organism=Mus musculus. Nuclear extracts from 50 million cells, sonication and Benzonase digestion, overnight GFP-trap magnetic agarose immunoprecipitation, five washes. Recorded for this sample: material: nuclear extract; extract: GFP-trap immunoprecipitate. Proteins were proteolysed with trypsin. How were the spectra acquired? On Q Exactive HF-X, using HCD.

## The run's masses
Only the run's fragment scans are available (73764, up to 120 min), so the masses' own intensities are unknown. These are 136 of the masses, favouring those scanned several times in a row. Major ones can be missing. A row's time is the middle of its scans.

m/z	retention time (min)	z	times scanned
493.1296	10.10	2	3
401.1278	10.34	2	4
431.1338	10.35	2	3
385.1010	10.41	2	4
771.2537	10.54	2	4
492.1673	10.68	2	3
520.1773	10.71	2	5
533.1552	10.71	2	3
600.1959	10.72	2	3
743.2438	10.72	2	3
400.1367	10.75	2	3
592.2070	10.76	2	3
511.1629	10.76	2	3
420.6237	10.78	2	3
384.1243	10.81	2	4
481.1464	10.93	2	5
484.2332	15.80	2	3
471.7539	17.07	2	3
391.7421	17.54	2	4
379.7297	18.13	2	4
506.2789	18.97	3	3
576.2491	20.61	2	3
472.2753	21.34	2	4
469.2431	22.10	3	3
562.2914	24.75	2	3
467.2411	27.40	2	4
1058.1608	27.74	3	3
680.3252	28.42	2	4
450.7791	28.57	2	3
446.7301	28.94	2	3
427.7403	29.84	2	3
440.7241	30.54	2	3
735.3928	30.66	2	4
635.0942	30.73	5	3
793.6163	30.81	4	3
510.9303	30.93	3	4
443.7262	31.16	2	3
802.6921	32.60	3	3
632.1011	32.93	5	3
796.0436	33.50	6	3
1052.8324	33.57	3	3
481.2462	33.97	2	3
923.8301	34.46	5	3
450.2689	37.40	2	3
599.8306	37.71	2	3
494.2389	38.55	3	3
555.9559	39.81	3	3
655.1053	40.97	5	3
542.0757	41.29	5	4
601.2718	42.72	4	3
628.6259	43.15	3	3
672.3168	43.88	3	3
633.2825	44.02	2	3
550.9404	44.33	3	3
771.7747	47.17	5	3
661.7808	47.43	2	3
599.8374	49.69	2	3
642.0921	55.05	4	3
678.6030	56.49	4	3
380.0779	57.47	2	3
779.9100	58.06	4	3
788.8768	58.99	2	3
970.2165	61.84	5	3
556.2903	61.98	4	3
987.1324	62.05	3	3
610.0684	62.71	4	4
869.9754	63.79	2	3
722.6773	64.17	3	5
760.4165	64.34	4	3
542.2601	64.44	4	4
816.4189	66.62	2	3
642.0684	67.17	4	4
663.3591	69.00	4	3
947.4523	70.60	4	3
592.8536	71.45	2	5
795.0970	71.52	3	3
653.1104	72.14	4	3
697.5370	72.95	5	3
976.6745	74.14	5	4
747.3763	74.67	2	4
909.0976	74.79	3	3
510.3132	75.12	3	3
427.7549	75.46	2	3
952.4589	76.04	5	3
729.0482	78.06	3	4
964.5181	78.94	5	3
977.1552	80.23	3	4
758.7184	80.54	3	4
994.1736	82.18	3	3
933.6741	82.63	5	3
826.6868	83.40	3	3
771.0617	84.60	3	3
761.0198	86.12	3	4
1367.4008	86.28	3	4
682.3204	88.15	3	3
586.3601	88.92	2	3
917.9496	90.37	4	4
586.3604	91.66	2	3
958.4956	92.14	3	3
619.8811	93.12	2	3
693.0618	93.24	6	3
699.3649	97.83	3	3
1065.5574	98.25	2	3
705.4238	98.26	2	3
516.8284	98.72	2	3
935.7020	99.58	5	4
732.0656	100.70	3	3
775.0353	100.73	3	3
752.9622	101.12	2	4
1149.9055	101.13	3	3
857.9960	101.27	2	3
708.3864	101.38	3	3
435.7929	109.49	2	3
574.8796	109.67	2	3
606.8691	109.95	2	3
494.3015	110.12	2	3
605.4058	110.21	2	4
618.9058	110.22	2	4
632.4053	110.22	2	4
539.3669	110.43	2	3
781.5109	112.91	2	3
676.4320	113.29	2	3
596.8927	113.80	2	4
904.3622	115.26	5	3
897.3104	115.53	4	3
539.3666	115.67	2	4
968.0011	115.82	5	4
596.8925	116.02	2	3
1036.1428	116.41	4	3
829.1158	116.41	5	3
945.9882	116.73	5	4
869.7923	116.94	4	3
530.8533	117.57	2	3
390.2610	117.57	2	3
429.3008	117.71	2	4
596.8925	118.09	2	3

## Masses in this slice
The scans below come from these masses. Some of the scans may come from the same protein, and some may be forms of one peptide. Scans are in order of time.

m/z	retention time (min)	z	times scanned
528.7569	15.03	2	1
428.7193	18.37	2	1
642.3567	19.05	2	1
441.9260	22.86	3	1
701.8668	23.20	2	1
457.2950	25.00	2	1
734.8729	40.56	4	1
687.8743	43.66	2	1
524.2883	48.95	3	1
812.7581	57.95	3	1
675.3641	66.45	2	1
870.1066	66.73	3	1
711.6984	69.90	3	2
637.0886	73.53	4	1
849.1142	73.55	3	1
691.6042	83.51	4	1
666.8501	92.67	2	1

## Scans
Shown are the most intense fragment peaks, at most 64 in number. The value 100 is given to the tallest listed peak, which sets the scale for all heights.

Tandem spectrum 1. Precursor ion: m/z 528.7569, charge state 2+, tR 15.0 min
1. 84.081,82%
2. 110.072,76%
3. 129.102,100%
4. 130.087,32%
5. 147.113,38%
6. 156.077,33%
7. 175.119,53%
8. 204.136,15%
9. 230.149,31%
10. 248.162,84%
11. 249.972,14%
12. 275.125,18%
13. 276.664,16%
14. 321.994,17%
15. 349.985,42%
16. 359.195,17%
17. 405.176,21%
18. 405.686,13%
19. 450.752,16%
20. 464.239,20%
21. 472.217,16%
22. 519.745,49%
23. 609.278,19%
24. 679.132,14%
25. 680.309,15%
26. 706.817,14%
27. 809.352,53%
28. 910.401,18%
Best match: EARDHAETK (prob. 99%)
From: Telomere-associated protein RIF1 (Rif1, Q6PR54)
Annotated peaks: y1 147.113, y2 248.162, y8(2+) 464.239, b4 472.217, b5 609.278, b6 680.309, b7 809.352, b7(2+) 405.176, b8 910.401, y1-H2O 129.102, y1-NH3 130.087, y2-H2O 230.149, y3-H2O 359.195, prec-H2O(2+) 519.745, imm. K-NH3 84.081, imm. H 110.072

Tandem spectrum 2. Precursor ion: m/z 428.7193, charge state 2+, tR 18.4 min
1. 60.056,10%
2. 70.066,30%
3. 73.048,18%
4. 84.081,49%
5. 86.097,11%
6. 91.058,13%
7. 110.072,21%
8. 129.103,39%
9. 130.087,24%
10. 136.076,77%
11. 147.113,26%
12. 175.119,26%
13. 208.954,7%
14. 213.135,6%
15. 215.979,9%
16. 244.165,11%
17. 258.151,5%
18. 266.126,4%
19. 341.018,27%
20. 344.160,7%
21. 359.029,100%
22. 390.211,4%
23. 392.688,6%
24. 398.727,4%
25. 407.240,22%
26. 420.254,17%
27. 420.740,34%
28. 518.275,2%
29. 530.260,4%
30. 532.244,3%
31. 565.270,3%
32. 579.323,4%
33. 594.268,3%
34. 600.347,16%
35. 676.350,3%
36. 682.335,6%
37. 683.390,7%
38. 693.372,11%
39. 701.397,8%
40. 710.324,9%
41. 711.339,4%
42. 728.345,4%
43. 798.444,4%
Best match: not identified

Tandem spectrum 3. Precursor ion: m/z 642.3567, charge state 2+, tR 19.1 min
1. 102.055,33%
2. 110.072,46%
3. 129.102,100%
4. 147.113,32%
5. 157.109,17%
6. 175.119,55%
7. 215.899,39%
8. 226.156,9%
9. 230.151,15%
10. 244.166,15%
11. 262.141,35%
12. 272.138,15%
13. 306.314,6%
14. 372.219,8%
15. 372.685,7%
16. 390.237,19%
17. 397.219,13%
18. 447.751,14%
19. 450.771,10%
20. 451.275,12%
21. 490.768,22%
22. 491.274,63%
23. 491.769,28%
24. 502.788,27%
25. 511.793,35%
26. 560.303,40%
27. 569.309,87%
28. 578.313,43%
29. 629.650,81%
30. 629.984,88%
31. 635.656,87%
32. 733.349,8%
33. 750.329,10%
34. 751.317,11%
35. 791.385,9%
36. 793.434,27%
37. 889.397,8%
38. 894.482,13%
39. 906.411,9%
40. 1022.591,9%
Best match: RDSILAHTKDK (prob. 99%)
From: Telomere-associated protein RIF1 (Rif1, Q6PR54)
Annotated peaks: y1 147.113, y2 262.141, y3 390.237, y4 491.274, b2 272.138, b7 793.434, b7(2+) 397.219, b8 894.482, b8(2+) 447.751, b9 1022.591, b9(2+) 511.793, b10(2+) 569.309, y1-H2O 129.102, y3-H2O 372.219, b9-H2O(2+) 502.788, b10-H2O(2+) 560.303, int(TK) 230.151, imm. H 110.072

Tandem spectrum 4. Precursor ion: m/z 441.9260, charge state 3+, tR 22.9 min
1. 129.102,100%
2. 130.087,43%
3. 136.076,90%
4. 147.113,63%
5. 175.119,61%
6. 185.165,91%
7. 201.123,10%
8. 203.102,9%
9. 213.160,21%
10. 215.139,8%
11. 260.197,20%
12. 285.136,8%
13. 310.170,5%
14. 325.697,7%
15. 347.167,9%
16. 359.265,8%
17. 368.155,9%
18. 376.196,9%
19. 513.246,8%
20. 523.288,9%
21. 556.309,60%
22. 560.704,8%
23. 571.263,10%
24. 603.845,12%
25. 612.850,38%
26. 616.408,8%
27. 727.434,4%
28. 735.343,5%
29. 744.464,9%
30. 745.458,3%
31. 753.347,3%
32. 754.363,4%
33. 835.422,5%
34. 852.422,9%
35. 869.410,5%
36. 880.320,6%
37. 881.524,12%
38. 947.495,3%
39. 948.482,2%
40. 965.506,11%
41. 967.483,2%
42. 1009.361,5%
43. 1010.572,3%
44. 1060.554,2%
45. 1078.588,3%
Best match: VLTEHQKEVLK (prob. 99%)
From: Telomere-associated protein RIF1 (Rif1, Q6PR54)
Annotated peaks: y1 147.113, y2 260.197, y3 359.265, y5 616.408, y6 744.464, y7 881.524, y8 1010.572, y9(2+) 556.309, y10(2+) 612.850, b2 213.160, b8 965.506, y1-H2O 129.102, y1-NH3 130.087, y6-NH3 727.434, y10-H2O(2+) 603.845, b8-H2O 947.495, b8-NH3 948.482, a2 185.165, int(LT) 215.139, int(TEH) 368.155

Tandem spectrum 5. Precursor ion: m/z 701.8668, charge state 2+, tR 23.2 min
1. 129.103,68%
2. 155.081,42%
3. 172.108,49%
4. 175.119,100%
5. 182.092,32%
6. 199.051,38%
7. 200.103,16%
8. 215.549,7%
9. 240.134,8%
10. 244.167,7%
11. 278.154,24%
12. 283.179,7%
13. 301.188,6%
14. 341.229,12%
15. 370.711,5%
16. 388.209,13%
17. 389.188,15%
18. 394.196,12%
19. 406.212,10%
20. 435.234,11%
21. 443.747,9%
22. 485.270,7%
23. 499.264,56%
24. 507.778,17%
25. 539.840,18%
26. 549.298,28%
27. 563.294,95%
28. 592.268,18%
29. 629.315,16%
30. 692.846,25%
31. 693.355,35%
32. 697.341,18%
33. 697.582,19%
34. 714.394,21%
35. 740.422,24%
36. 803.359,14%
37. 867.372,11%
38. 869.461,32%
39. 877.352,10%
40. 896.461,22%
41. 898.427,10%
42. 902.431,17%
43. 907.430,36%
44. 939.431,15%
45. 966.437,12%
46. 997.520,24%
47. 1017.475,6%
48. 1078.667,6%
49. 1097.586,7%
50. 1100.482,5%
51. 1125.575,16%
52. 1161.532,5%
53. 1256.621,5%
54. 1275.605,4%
Best match: ALRVYHEQQMK (prob. 99%)
From: Telomere-associated protein RIF1 (Rif1, Q6PR54)
Annotated peaks: y2 278.154, y3 406.212, b3 341.229, b6 740.422, b6(2+) 370.711, b7 869.461, b7(2+) 435.234, b8 997.520, b8(2+) 499.264, b9 1125.575, b9(2+) 563.294, b10 1256.621, y1-H2O 129.103, y3-NH3 389.188, a9 1097.586, prec-NH3(2+) 693.355

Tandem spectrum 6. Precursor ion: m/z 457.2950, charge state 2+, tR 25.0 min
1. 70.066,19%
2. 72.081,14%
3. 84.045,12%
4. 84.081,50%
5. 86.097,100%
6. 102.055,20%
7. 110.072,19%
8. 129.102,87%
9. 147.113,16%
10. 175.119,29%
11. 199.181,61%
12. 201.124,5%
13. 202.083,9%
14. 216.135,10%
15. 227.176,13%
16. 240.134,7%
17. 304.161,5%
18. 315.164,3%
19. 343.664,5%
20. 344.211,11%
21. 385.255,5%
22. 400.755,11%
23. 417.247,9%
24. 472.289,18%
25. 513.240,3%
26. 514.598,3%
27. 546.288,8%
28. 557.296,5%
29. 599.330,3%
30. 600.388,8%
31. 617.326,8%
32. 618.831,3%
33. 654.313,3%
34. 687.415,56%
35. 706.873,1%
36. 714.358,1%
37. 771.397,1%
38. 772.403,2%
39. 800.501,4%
Best match: IISKSPLR (prob. 99%)
From: Telomere-associated protein RIF1 (Rif1, Q6PR54)
Annotated peaks: y1 175.119, y3 385.255, y4 472.289, y5 600.388, y6 687.415, y6(2+) 344.211, y7 800.501, y7(2+) 400.755, b2 227.176, a2 199.181, int(IS) 201.124, int(SK) 216.135, imm. P 70.066, imm. K-NH3 84.081, imm. L/I 86.097

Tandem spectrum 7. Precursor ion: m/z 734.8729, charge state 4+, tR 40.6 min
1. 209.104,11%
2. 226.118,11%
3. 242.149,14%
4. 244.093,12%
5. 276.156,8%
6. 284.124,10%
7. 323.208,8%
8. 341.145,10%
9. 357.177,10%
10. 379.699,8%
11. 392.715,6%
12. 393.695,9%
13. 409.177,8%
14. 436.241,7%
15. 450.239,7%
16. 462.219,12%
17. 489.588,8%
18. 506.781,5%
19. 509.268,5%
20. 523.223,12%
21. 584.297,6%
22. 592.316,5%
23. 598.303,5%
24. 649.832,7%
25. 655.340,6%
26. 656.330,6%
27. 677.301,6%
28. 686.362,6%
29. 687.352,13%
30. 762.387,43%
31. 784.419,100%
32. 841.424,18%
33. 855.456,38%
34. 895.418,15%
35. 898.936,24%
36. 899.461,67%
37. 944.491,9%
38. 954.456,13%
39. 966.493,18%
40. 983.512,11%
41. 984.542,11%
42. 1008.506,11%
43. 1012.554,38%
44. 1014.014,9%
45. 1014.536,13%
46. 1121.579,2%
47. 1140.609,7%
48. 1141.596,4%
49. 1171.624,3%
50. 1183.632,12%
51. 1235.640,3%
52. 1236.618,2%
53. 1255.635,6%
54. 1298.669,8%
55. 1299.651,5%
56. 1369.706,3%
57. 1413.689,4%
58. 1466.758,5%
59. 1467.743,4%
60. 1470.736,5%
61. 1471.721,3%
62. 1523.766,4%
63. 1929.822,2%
Best match: STNNNRVILQDSAGPADSLQAPPKGEEK (prob. 99%)
From: Telomere-associated protein RIF1 (Rif1, Q6PR54)
Annotated peaks: y2 276.156, y4 462.219, y7 784.419, y7(2+) 392.715, y8 855.456, y9 983.512, y11 1183.632, y11(2+) 592.316, y12 1298.669, y12(2+) 649.832, y13 1369.706, y14 1466.758, y14(3+) 489.588, y15 1523.766, y15(2+) 762.387, y17(2+) 841.424, y18(2+) 898.936, b7(2+) 393.695, b8 899.461, b8(2+) 450.239, b9 1012.554, b9(2+) 506.781, b10 1140.609, b11 1255.635, b13 1413.689, b14 1470.736, y9-NH3 966.493, y19-NH3(2+) 954.456, int(AGP) 226.118, int(LQ) 242.149, int(QD) 244.093, int(PAD) 284.124, int(PPK) 323.208, int(GPAD) 341.145, int(LQD) 357.177, int(PPKGE) 509.268

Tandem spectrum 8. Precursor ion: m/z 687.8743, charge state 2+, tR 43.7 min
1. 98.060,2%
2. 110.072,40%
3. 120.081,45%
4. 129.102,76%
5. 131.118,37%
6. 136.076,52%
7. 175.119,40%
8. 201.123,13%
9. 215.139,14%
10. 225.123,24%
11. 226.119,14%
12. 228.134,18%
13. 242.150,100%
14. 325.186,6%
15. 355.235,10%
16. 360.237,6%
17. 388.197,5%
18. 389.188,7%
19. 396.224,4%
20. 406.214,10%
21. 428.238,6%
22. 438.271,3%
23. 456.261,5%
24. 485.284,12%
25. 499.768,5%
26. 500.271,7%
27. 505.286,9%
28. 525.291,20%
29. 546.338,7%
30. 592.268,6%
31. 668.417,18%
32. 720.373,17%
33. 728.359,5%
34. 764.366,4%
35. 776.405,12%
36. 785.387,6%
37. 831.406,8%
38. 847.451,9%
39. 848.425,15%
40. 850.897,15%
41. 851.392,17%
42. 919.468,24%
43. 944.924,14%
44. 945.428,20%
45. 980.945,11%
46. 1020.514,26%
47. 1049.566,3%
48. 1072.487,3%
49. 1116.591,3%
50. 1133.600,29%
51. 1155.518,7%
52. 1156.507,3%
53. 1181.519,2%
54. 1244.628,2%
Best match: LQLTAQSQVQMK (prob. 99%)
From: Menin (Men1, O88559)
Annotated peaks: y3 406.214, y4 505.286, y6 720.373, y7 848.425, y8 919.468, y9 1020.514, y10 1133.600, b2 242.150, b3 355.235, y1-H2O 129.102, y3-NH3 389.188, y7-NH3 831.406, y11-NH3 1244.628, b2-NH3 225.123, b4-H2O 438.271

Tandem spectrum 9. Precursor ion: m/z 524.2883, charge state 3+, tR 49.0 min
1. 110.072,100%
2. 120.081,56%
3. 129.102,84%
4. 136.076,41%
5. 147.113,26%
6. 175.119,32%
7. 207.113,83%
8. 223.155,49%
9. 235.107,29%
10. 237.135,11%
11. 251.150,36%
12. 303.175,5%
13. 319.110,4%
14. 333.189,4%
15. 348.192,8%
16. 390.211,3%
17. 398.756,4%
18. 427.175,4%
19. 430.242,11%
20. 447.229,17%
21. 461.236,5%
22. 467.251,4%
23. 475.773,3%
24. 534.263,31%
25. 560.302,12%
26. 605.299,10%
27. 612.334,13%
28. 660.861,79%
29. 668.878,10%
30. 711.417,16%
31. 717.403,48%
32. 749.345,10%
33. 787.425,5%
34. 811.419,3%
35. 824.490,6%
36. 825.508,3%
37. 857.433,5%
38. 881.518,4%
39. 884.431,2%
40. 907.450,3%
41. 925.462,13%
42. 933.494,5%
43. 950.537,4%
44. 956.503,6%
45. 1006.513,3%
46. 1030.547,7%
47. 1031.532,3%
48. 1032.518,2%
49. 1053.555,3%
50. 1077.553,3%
Best match: SFIGLKNTESYAIK (prob. 99%)
From: Telomere-associated protein RIF1 (Rif1, Q6PR54)
Annotated peaks: y1 147.113, y7 811.419, y8 925.462, y9 1053.555, y11(2+) 612.334, y12(2+) 668.878, b2 235.107, b3 348.192, b10 1077.553, y1-H2O 129.102, y8-H2O 907.450, a2 207.113, imm. F 120.081, imm. Y 136.076

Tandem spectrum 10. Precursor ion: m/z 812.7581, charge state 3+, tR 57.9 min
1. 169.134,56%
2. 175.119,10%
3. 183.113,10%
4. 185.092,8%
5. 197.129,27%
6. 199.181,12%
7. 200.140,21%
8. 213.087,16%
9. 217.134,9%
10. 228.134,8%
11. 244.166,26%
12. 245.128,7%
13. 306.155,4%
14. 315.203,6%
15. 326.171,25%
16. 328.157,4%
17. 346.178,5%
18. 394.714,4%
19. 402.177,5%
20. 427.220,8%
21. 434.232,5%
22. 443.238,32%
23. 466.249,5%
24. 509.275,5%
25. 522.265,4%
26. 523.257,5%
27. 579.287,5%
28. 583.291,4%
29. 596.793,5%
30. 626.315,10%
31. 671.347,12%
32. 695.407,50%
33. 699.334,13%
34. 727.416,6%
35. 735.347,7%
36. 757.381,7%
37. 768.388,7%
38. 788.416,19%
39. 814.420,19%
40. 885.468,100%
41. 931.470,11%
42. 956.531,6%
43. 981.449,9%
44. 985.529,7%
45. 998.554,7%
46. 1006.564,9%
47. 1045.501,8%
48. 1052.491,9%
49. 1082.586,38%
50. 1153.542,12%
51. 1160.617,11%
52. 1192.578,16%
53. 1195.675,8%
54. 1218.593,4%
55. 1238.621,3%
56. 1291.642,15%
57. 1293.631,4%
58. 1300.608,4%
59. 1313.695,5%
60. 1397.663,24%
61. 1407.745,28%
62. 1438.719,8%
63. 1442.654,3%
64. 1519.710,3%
Best match: LLEEEKSTDFVFIPPEGKETK (prob. 90%)
From: Telomere-associated protein RIF1 (Rif1, Q6PR54)
Annotated peaks: y7 788.416, y7(2+) 394.714, y8 885.468, y8(2+) 443.238, y9 998.554, b9 1045.501, b9(2+) 523.257, b10 1192.578, b10(2+) 596.793, b11 1291.642, b12 1438.719, y8-H2O(2+) 434.232, a2 199.181, int(PPEGK) 509.275

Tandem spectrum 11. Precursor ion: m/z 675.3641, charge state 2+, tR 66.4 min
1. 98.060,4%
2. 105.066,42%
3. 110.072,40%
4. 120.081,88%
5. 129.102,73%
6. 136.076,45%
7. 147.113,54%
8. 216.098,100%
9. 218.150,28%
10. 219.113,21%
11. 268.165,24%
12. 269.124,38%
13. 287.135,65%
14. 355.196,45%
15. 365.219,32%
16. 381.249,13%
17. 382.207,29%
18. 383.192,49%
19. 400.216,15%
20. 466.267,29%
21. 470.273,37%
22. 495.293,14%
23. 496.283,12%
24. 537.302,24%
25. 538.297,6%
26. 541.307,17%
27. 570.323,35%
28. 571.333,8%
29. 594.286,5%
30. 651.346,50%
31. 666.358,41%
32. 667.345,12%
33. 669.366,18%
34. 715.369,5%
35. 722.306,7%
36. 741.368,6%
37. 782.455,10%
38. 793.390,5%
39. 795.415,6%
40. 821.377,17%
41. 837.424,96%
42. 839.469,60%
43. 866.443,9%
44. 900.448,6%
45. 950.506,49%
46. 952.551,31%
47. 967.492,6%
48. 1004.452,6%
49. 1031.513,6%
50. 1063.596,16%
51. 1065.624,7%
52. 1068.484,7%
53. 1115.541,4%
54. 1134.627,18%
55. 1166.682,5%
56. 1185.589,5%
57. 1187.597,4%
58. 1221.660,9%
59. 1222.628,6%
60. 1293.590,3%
Best match: QSALLWNATFAK (prob. 99%)
From: Telomere-associated protein RIF1 (Rif1, Q6PR54)
Annotated peaks: y1 147.113, y2 218.150, y3 365.219, y4 466.267, y5 537.302, y6 651.346, y7 837.424, y8 950.506, y9 1063.596, y10 1134.627, y11 1221.660, b2 216.098, b3 287.135, b4 400.216, y1-H2O 129.102, b3-H2O 269.124, b4-H2O 382.207, b4-NH3 383.192, b5-H2O 495.293, b7-H2O 795.415, b8-H2O 866.443, b9-H2O 967.492, b10-NH3 1115.541, prec-H2O(2+) 666.358, int(FA) 219.113, imm. F 120.081

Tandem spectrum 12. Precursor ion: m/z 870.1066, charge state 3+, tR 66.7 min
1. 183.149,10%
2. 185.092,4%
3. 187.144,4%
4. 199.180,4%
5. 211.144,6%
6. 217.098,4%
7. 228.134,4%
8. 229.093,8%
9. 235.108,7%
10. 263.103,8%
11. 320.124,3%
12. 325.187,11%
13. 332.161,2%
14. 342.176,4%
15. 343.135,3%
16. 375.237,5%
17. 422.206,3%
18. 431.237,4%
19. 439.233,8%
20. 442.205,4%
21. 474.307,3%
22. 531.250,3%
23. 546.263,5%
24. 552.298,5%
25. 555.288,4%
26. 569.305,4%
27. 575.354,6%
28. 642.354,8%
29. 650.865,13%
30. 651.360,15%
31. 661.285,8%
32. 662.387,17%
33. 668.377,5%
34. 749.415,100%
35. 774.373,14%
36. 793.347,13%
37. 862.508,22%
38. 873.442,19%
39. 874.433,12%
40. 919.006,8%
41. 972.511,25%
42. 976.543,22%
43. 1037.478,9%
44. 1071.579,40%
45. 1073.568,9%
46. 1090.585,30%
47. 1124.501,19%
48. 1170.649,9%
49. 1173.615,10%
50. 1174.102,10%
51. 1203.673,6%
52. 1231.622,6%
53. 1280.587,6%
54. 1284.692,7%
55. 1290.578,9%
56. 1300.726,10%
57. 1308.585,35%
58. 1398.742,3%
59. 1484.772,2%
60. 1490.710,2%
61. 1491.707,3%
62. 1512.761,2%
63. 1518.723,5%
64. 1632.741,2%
Best match: FDGSETRPFSPSPLNNISSTVTVR (prob. 99%)
From: Telomere-associated protein RIF1 (Rif1, Q6PR54)
Annotated peaks: y3 375.237, y4 474.307, y5 575.354, y6 662.387, y7 749.415, y8 862.508, y9 976.543, y10 1090.585, y11 1203.673, y12 1300.726, y12(2+) 650.865, y22(2+) 1173.615, b2 263.103, b3 320.124, b7 793.347, b9 1037.478, b10 1124.501, b12 1308.585, b14 1518.723, y10-NH3 1073.568, y12-NH3(2+) 642.354, b12-H2O 1290.578, a2 235.108, a12 1280.587, int(PL-CO) 183.149, int(SP) 185.092, int(PL) 211.144, int(LN) 228.134, int(NN) 229.093, int(PLN) 325.187, int(PFS) 332.161, int(LNN) 342.176, int(PLNN) 439.233

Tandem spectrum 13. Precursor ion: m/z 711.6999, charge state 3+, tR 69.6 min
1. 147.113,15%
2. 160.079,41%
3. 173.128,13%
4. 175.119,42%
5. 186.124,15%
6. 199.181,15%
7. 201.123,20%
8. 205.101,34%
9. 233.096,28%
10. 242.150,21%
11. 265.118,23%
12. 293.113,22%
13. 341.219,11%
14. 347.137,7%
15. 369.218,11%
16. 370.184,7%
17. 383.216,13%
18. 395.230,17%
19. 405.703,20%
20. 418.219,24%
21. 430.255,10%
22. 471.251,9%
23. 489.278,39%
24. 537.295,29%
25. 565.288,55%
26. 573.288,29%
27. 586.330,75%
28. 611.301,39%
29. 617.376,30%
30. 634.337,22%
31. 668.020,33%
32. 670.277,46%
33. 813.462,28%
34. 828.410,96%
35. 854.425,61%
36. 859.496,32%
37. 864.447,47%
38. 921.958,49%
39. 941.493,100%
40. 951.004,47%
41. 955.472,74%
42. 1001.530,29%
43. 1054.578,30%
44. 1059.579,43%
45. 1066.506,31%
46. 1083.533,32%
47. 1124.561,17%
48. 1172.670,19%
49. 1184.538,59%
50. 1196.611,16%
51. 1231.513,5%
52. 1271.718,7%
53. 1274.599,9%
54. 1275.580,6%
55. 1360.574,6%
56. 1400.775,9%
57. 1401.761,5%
Best match: MTGEEGKEVIAEIEKNLSR (prob. 99%)
From: Telomere-associated protein RIF1 (Rif1, Q6PR54)
Annotated peaks: y1 175.119, y4 489.278, y5 617.376, y7 859.496, y7(2+) 430.255, y9 1059.579, y10 1172.670, y11 1271.718, y12 1400.775, y17(2+) 951.004, y17(3+) 634.337, y18(2+) 1001.530, y18(3+) 668.020, b2 233.096, b11(2+) 573.288, b12 1274.599, a2 205.101

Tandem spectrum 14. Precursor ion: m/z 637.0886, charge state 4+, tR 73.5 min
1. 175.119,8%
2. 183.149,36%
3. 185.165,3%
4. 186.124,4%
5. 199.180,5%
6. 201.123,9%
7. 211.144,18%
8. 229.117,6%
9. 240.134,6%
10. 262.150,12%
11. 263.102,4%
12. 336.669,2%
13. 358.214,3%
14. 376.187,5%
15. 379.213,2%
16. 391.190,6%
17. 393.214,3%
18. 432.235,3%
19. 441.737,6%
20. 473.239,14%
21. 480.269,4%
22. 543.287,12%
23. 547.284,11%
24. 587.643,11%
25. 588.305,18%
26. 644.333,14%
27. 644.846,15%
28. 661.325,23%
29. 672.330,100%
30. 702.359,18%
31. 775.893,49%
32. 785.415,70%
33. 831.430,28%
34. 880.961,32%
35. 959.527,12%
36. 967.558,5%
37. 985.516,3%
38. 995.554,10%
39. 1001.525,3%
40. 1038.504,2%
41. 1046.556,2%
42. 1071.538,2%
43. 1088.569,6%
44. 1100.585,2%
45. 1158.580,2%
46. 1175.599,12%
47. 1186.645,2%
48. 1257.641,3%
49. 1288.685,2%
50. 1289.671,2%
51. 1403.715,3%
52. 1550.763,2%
Best match: SRGLEEIPIFDISEKAVNGVESR (prob. 99%)
From: Telomere-associated protein RIF1 (Rif1, Q6PR54)
Annotated peaks: y1 175.119, y2 262.150, y3 391.190, y5 547.284, y6 661.325, y8 831.430, y9 959.527, y9(2+) 480.269, y10 1088.569, y11 1175.599, y11(2+) 588.305, y12 1288.685, y12(2+) 644.846, y13 1403.715, y13(2+) 702.359, y14(2+) 775.893, y16(2+) 880.961, y16(3+) 587.643, b5 543.287, b6 672.330, b6(2+) 336.669, b7 785.415, b7(2+) 393.214, b8(2+) 441.737, b9 995.554, b11 1257.641, y4-NH3 473.239, y10-NH3 1071.538, y11-NH3 1158.580, a6 644.333, a9 967.558, int(IP-CO) 183.149, int(IS) 201.123, int(IP) 211.144, int(DI) 229.117, int(FD) 263.102, int(PIF) 358.214, int(IFD) 376.187

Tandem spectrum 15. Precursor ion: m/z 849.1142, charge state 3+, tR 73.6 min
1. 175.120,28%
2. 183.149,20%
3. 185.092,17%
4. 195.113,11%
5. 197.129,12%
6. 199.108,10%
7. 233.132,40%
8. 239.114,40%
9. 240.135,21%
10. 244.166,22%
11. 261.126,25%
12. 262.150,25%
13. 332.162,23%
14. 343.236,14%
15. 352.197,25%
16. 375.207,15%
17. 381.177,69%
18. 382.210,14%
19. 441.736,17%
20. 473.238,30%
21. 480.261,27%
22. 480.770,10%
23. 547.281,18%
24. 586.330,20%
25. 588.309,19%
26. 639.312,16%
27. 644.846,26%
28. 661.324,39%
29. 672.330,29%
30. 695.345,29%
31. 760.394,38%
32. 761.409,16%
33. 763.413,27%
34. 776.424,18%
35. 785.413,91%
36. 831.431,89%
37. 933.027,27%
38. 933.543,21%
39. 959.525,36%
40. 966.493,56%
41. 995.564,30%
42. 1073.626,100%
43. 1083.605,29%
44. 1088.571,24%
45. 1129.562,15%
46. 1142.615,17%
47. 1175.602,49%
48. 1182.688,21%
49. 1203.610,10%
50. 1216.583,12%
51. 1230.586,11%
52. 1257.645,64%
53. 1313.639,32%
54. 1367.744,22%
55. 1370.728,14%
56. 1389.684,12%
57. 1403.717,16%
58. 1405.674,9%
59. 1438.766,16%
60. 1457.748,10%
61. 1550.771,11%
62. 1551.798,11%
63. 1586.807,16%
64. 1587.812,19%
The same neutral mass as scan 14, in a different charge state and at about the same time. The peaks in common include scan 14's y8, y9, y9(2+), y10, y11, y11(2+), y12(2+) and y13.
Best match: SRGLEEIPIFDISEKAVNGVESR (prob. 99%)
From: Telomere-associated protein RIF1 (Rif1, Q6PR54)
Annotated peaks: y1 175.120, y2 262.150, y5 547.281, y6 661.324, y7 760.394, y8 831.431, y9 959.525, y9(2+) 480.261, y10 1088.571, y11 1175.602, y11(2+) 588.309, y12(2+) 644.846, y13 1403.717, y14 1550.771, b6 672.330, b7 785.413, b8(2+) 441.736, b9 995.564, b10 1142.615, b11 1257.645, b12 1370.728, b13 1457.748, b14 1586.807, y4-NH3 473.238, b14 isotope 1587.812

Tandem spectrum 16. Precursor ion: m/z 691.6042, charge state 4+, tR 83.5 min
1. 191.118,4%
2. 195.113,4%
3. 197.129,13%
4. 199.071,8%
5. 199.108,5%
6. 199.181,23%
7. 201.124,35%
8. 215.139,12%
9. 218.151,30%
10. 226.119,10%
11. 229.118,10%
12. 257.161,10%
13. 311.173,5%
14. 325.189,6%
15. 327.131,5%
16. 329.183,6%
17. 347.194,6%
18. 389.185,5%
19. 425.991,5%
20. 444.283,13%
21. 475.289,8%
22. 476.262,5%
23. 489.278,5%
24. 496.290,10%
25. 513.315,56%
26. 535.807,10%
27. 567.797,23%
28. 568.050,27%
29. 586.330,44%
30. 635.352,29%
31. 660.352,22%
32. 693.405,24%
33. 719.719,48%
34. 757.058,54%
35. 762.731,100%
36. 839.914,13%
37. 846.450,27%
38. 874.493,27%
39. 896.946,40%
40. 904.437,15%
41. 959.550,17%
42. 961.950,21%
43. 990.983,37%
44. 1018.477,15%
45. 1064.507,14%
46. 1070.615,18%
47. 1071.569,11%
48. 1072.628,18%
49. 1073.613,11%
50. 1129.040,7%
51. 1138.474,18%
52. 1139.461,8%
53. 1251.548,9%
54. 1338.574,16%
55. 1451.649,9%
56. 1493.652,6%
Best match: TVSTDEERFASDLIEPVTLDTPLSK (prob. 90%)
From: Telomere-associated protein RIF1 (Rif1, Q6PR54)
Annotated peaks: y4 444.283, y6 660.352, y8 874.493, y10 1070.615, y10(2+) 535.807, b2 201.124, b12 1338.574, b13 1451.649

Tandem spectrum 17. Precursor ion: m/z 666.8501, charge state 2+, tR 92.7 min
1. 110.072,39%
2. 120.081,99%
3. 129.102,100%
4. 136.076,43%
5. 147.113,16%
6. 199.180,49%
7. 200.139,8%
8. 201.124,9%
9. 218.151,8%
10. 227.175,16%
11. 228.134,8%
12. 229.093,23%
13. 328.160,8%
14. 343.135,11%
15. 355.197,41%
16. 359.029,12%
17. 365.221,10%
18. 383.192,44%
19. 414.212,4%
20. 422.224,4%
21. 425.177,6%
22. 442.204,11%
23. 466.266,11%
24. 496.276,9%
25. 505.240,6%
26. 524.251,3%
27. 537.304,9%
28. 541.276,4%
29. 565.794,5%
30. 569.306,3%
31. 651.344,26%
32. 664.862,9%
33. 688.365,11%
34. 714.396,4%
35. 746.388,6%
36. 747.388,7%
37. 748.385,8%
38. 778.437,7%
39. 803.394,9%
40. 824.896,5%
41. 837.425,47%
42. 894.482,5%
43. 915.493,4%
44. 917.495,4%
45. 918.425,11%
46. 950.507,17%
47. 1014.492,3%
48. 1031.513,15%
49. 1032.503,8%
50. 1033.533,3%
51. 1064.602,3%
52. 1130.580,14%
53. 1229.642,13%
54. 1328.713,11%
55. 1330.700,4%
Relative to scan 11, the neutral mass is about 17.03 Da lighter. The peaks in common include scan 11's y1, y2, y3, y4, y5, y6, y7 and y8. Moved by the same mass: that scan's b4 to 383.192.
Best match: [Gln->pyro-Glu]-QSALLWNATFAK (prob. 99%)
From: Telomere-associated protein RIF1 (Rif1, Q6PR54)
Annotated peaks: y1 147.113, y2 218.151, y3 365.221, y4 466.266, y5 537.304, y6 651.344, y7 837.425, y8 950.507, b4 383.192, b5 496.276, y1-H2O 129.102, y2-H2O 200.139, y2-NH3 201.124, a4 355.197, int(LWN) 414.212, imm. F 120.081

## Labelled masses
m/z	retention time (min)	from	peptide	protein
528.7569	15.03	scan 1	EARDHAETK	Rif1
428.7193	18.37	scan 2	unknown	-
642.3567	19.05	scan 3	RDSILAHTKDK	Rif1
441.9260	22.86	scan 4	VLTEHQKEVLK	Rif1
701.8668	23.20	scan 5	ALRVYHEQQMK	Rif1
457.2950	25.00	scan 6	IISKSPLR	Rif1
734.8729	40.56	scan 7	STNNNRVILQDSAGPADSLQAPPKGEEK	Rif1
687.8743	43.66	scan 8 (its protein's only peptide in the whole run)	LQLTAQSQVQMK	Men1 (rests on one peptide)
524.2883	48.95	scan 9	SFIGLKNTESYAIK	Rif1
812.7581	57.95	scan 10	LLEEEKSTDFVFIPPEGKETK	Rif1
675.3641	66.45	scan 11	QSALLWNATFAK	Rif1
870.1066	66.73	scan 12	FDGSETRPFSPSPLNNISSTVTVR	Rif1
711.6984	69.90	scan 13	MTGEEGKEVIAEIEKNLSR	Rif1
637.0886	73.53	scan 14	SRGLEEIPIFDISEKAVNGVESR	Rif1
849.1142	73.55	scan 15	SRGLEEIPIFDISEKAVNGVESR	Rif1
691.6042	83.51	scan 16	TVSTDEERFASDLIEPVTLDTPLSK	Rif1
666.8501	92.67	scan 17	[Gln->pyro-Glu]-QSALLWNATFAK	Rif1

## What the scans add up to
- Scans 1, 3, 4, 5, 6, 7, 9, 10, 11, 12, 13, 14, 15, 16 and 17: 13 peptides of Telomere-associated protein RIF1 (Rif1, Q6PR54). These scans cover residues 37-55, 927-938, 1003-1013, 1037-1057, 1060-1070, 1222-1245, 1435-1442, 1608-1635, 1719-1732, 1752-1760 and 2305-2363 of its 2419 residues.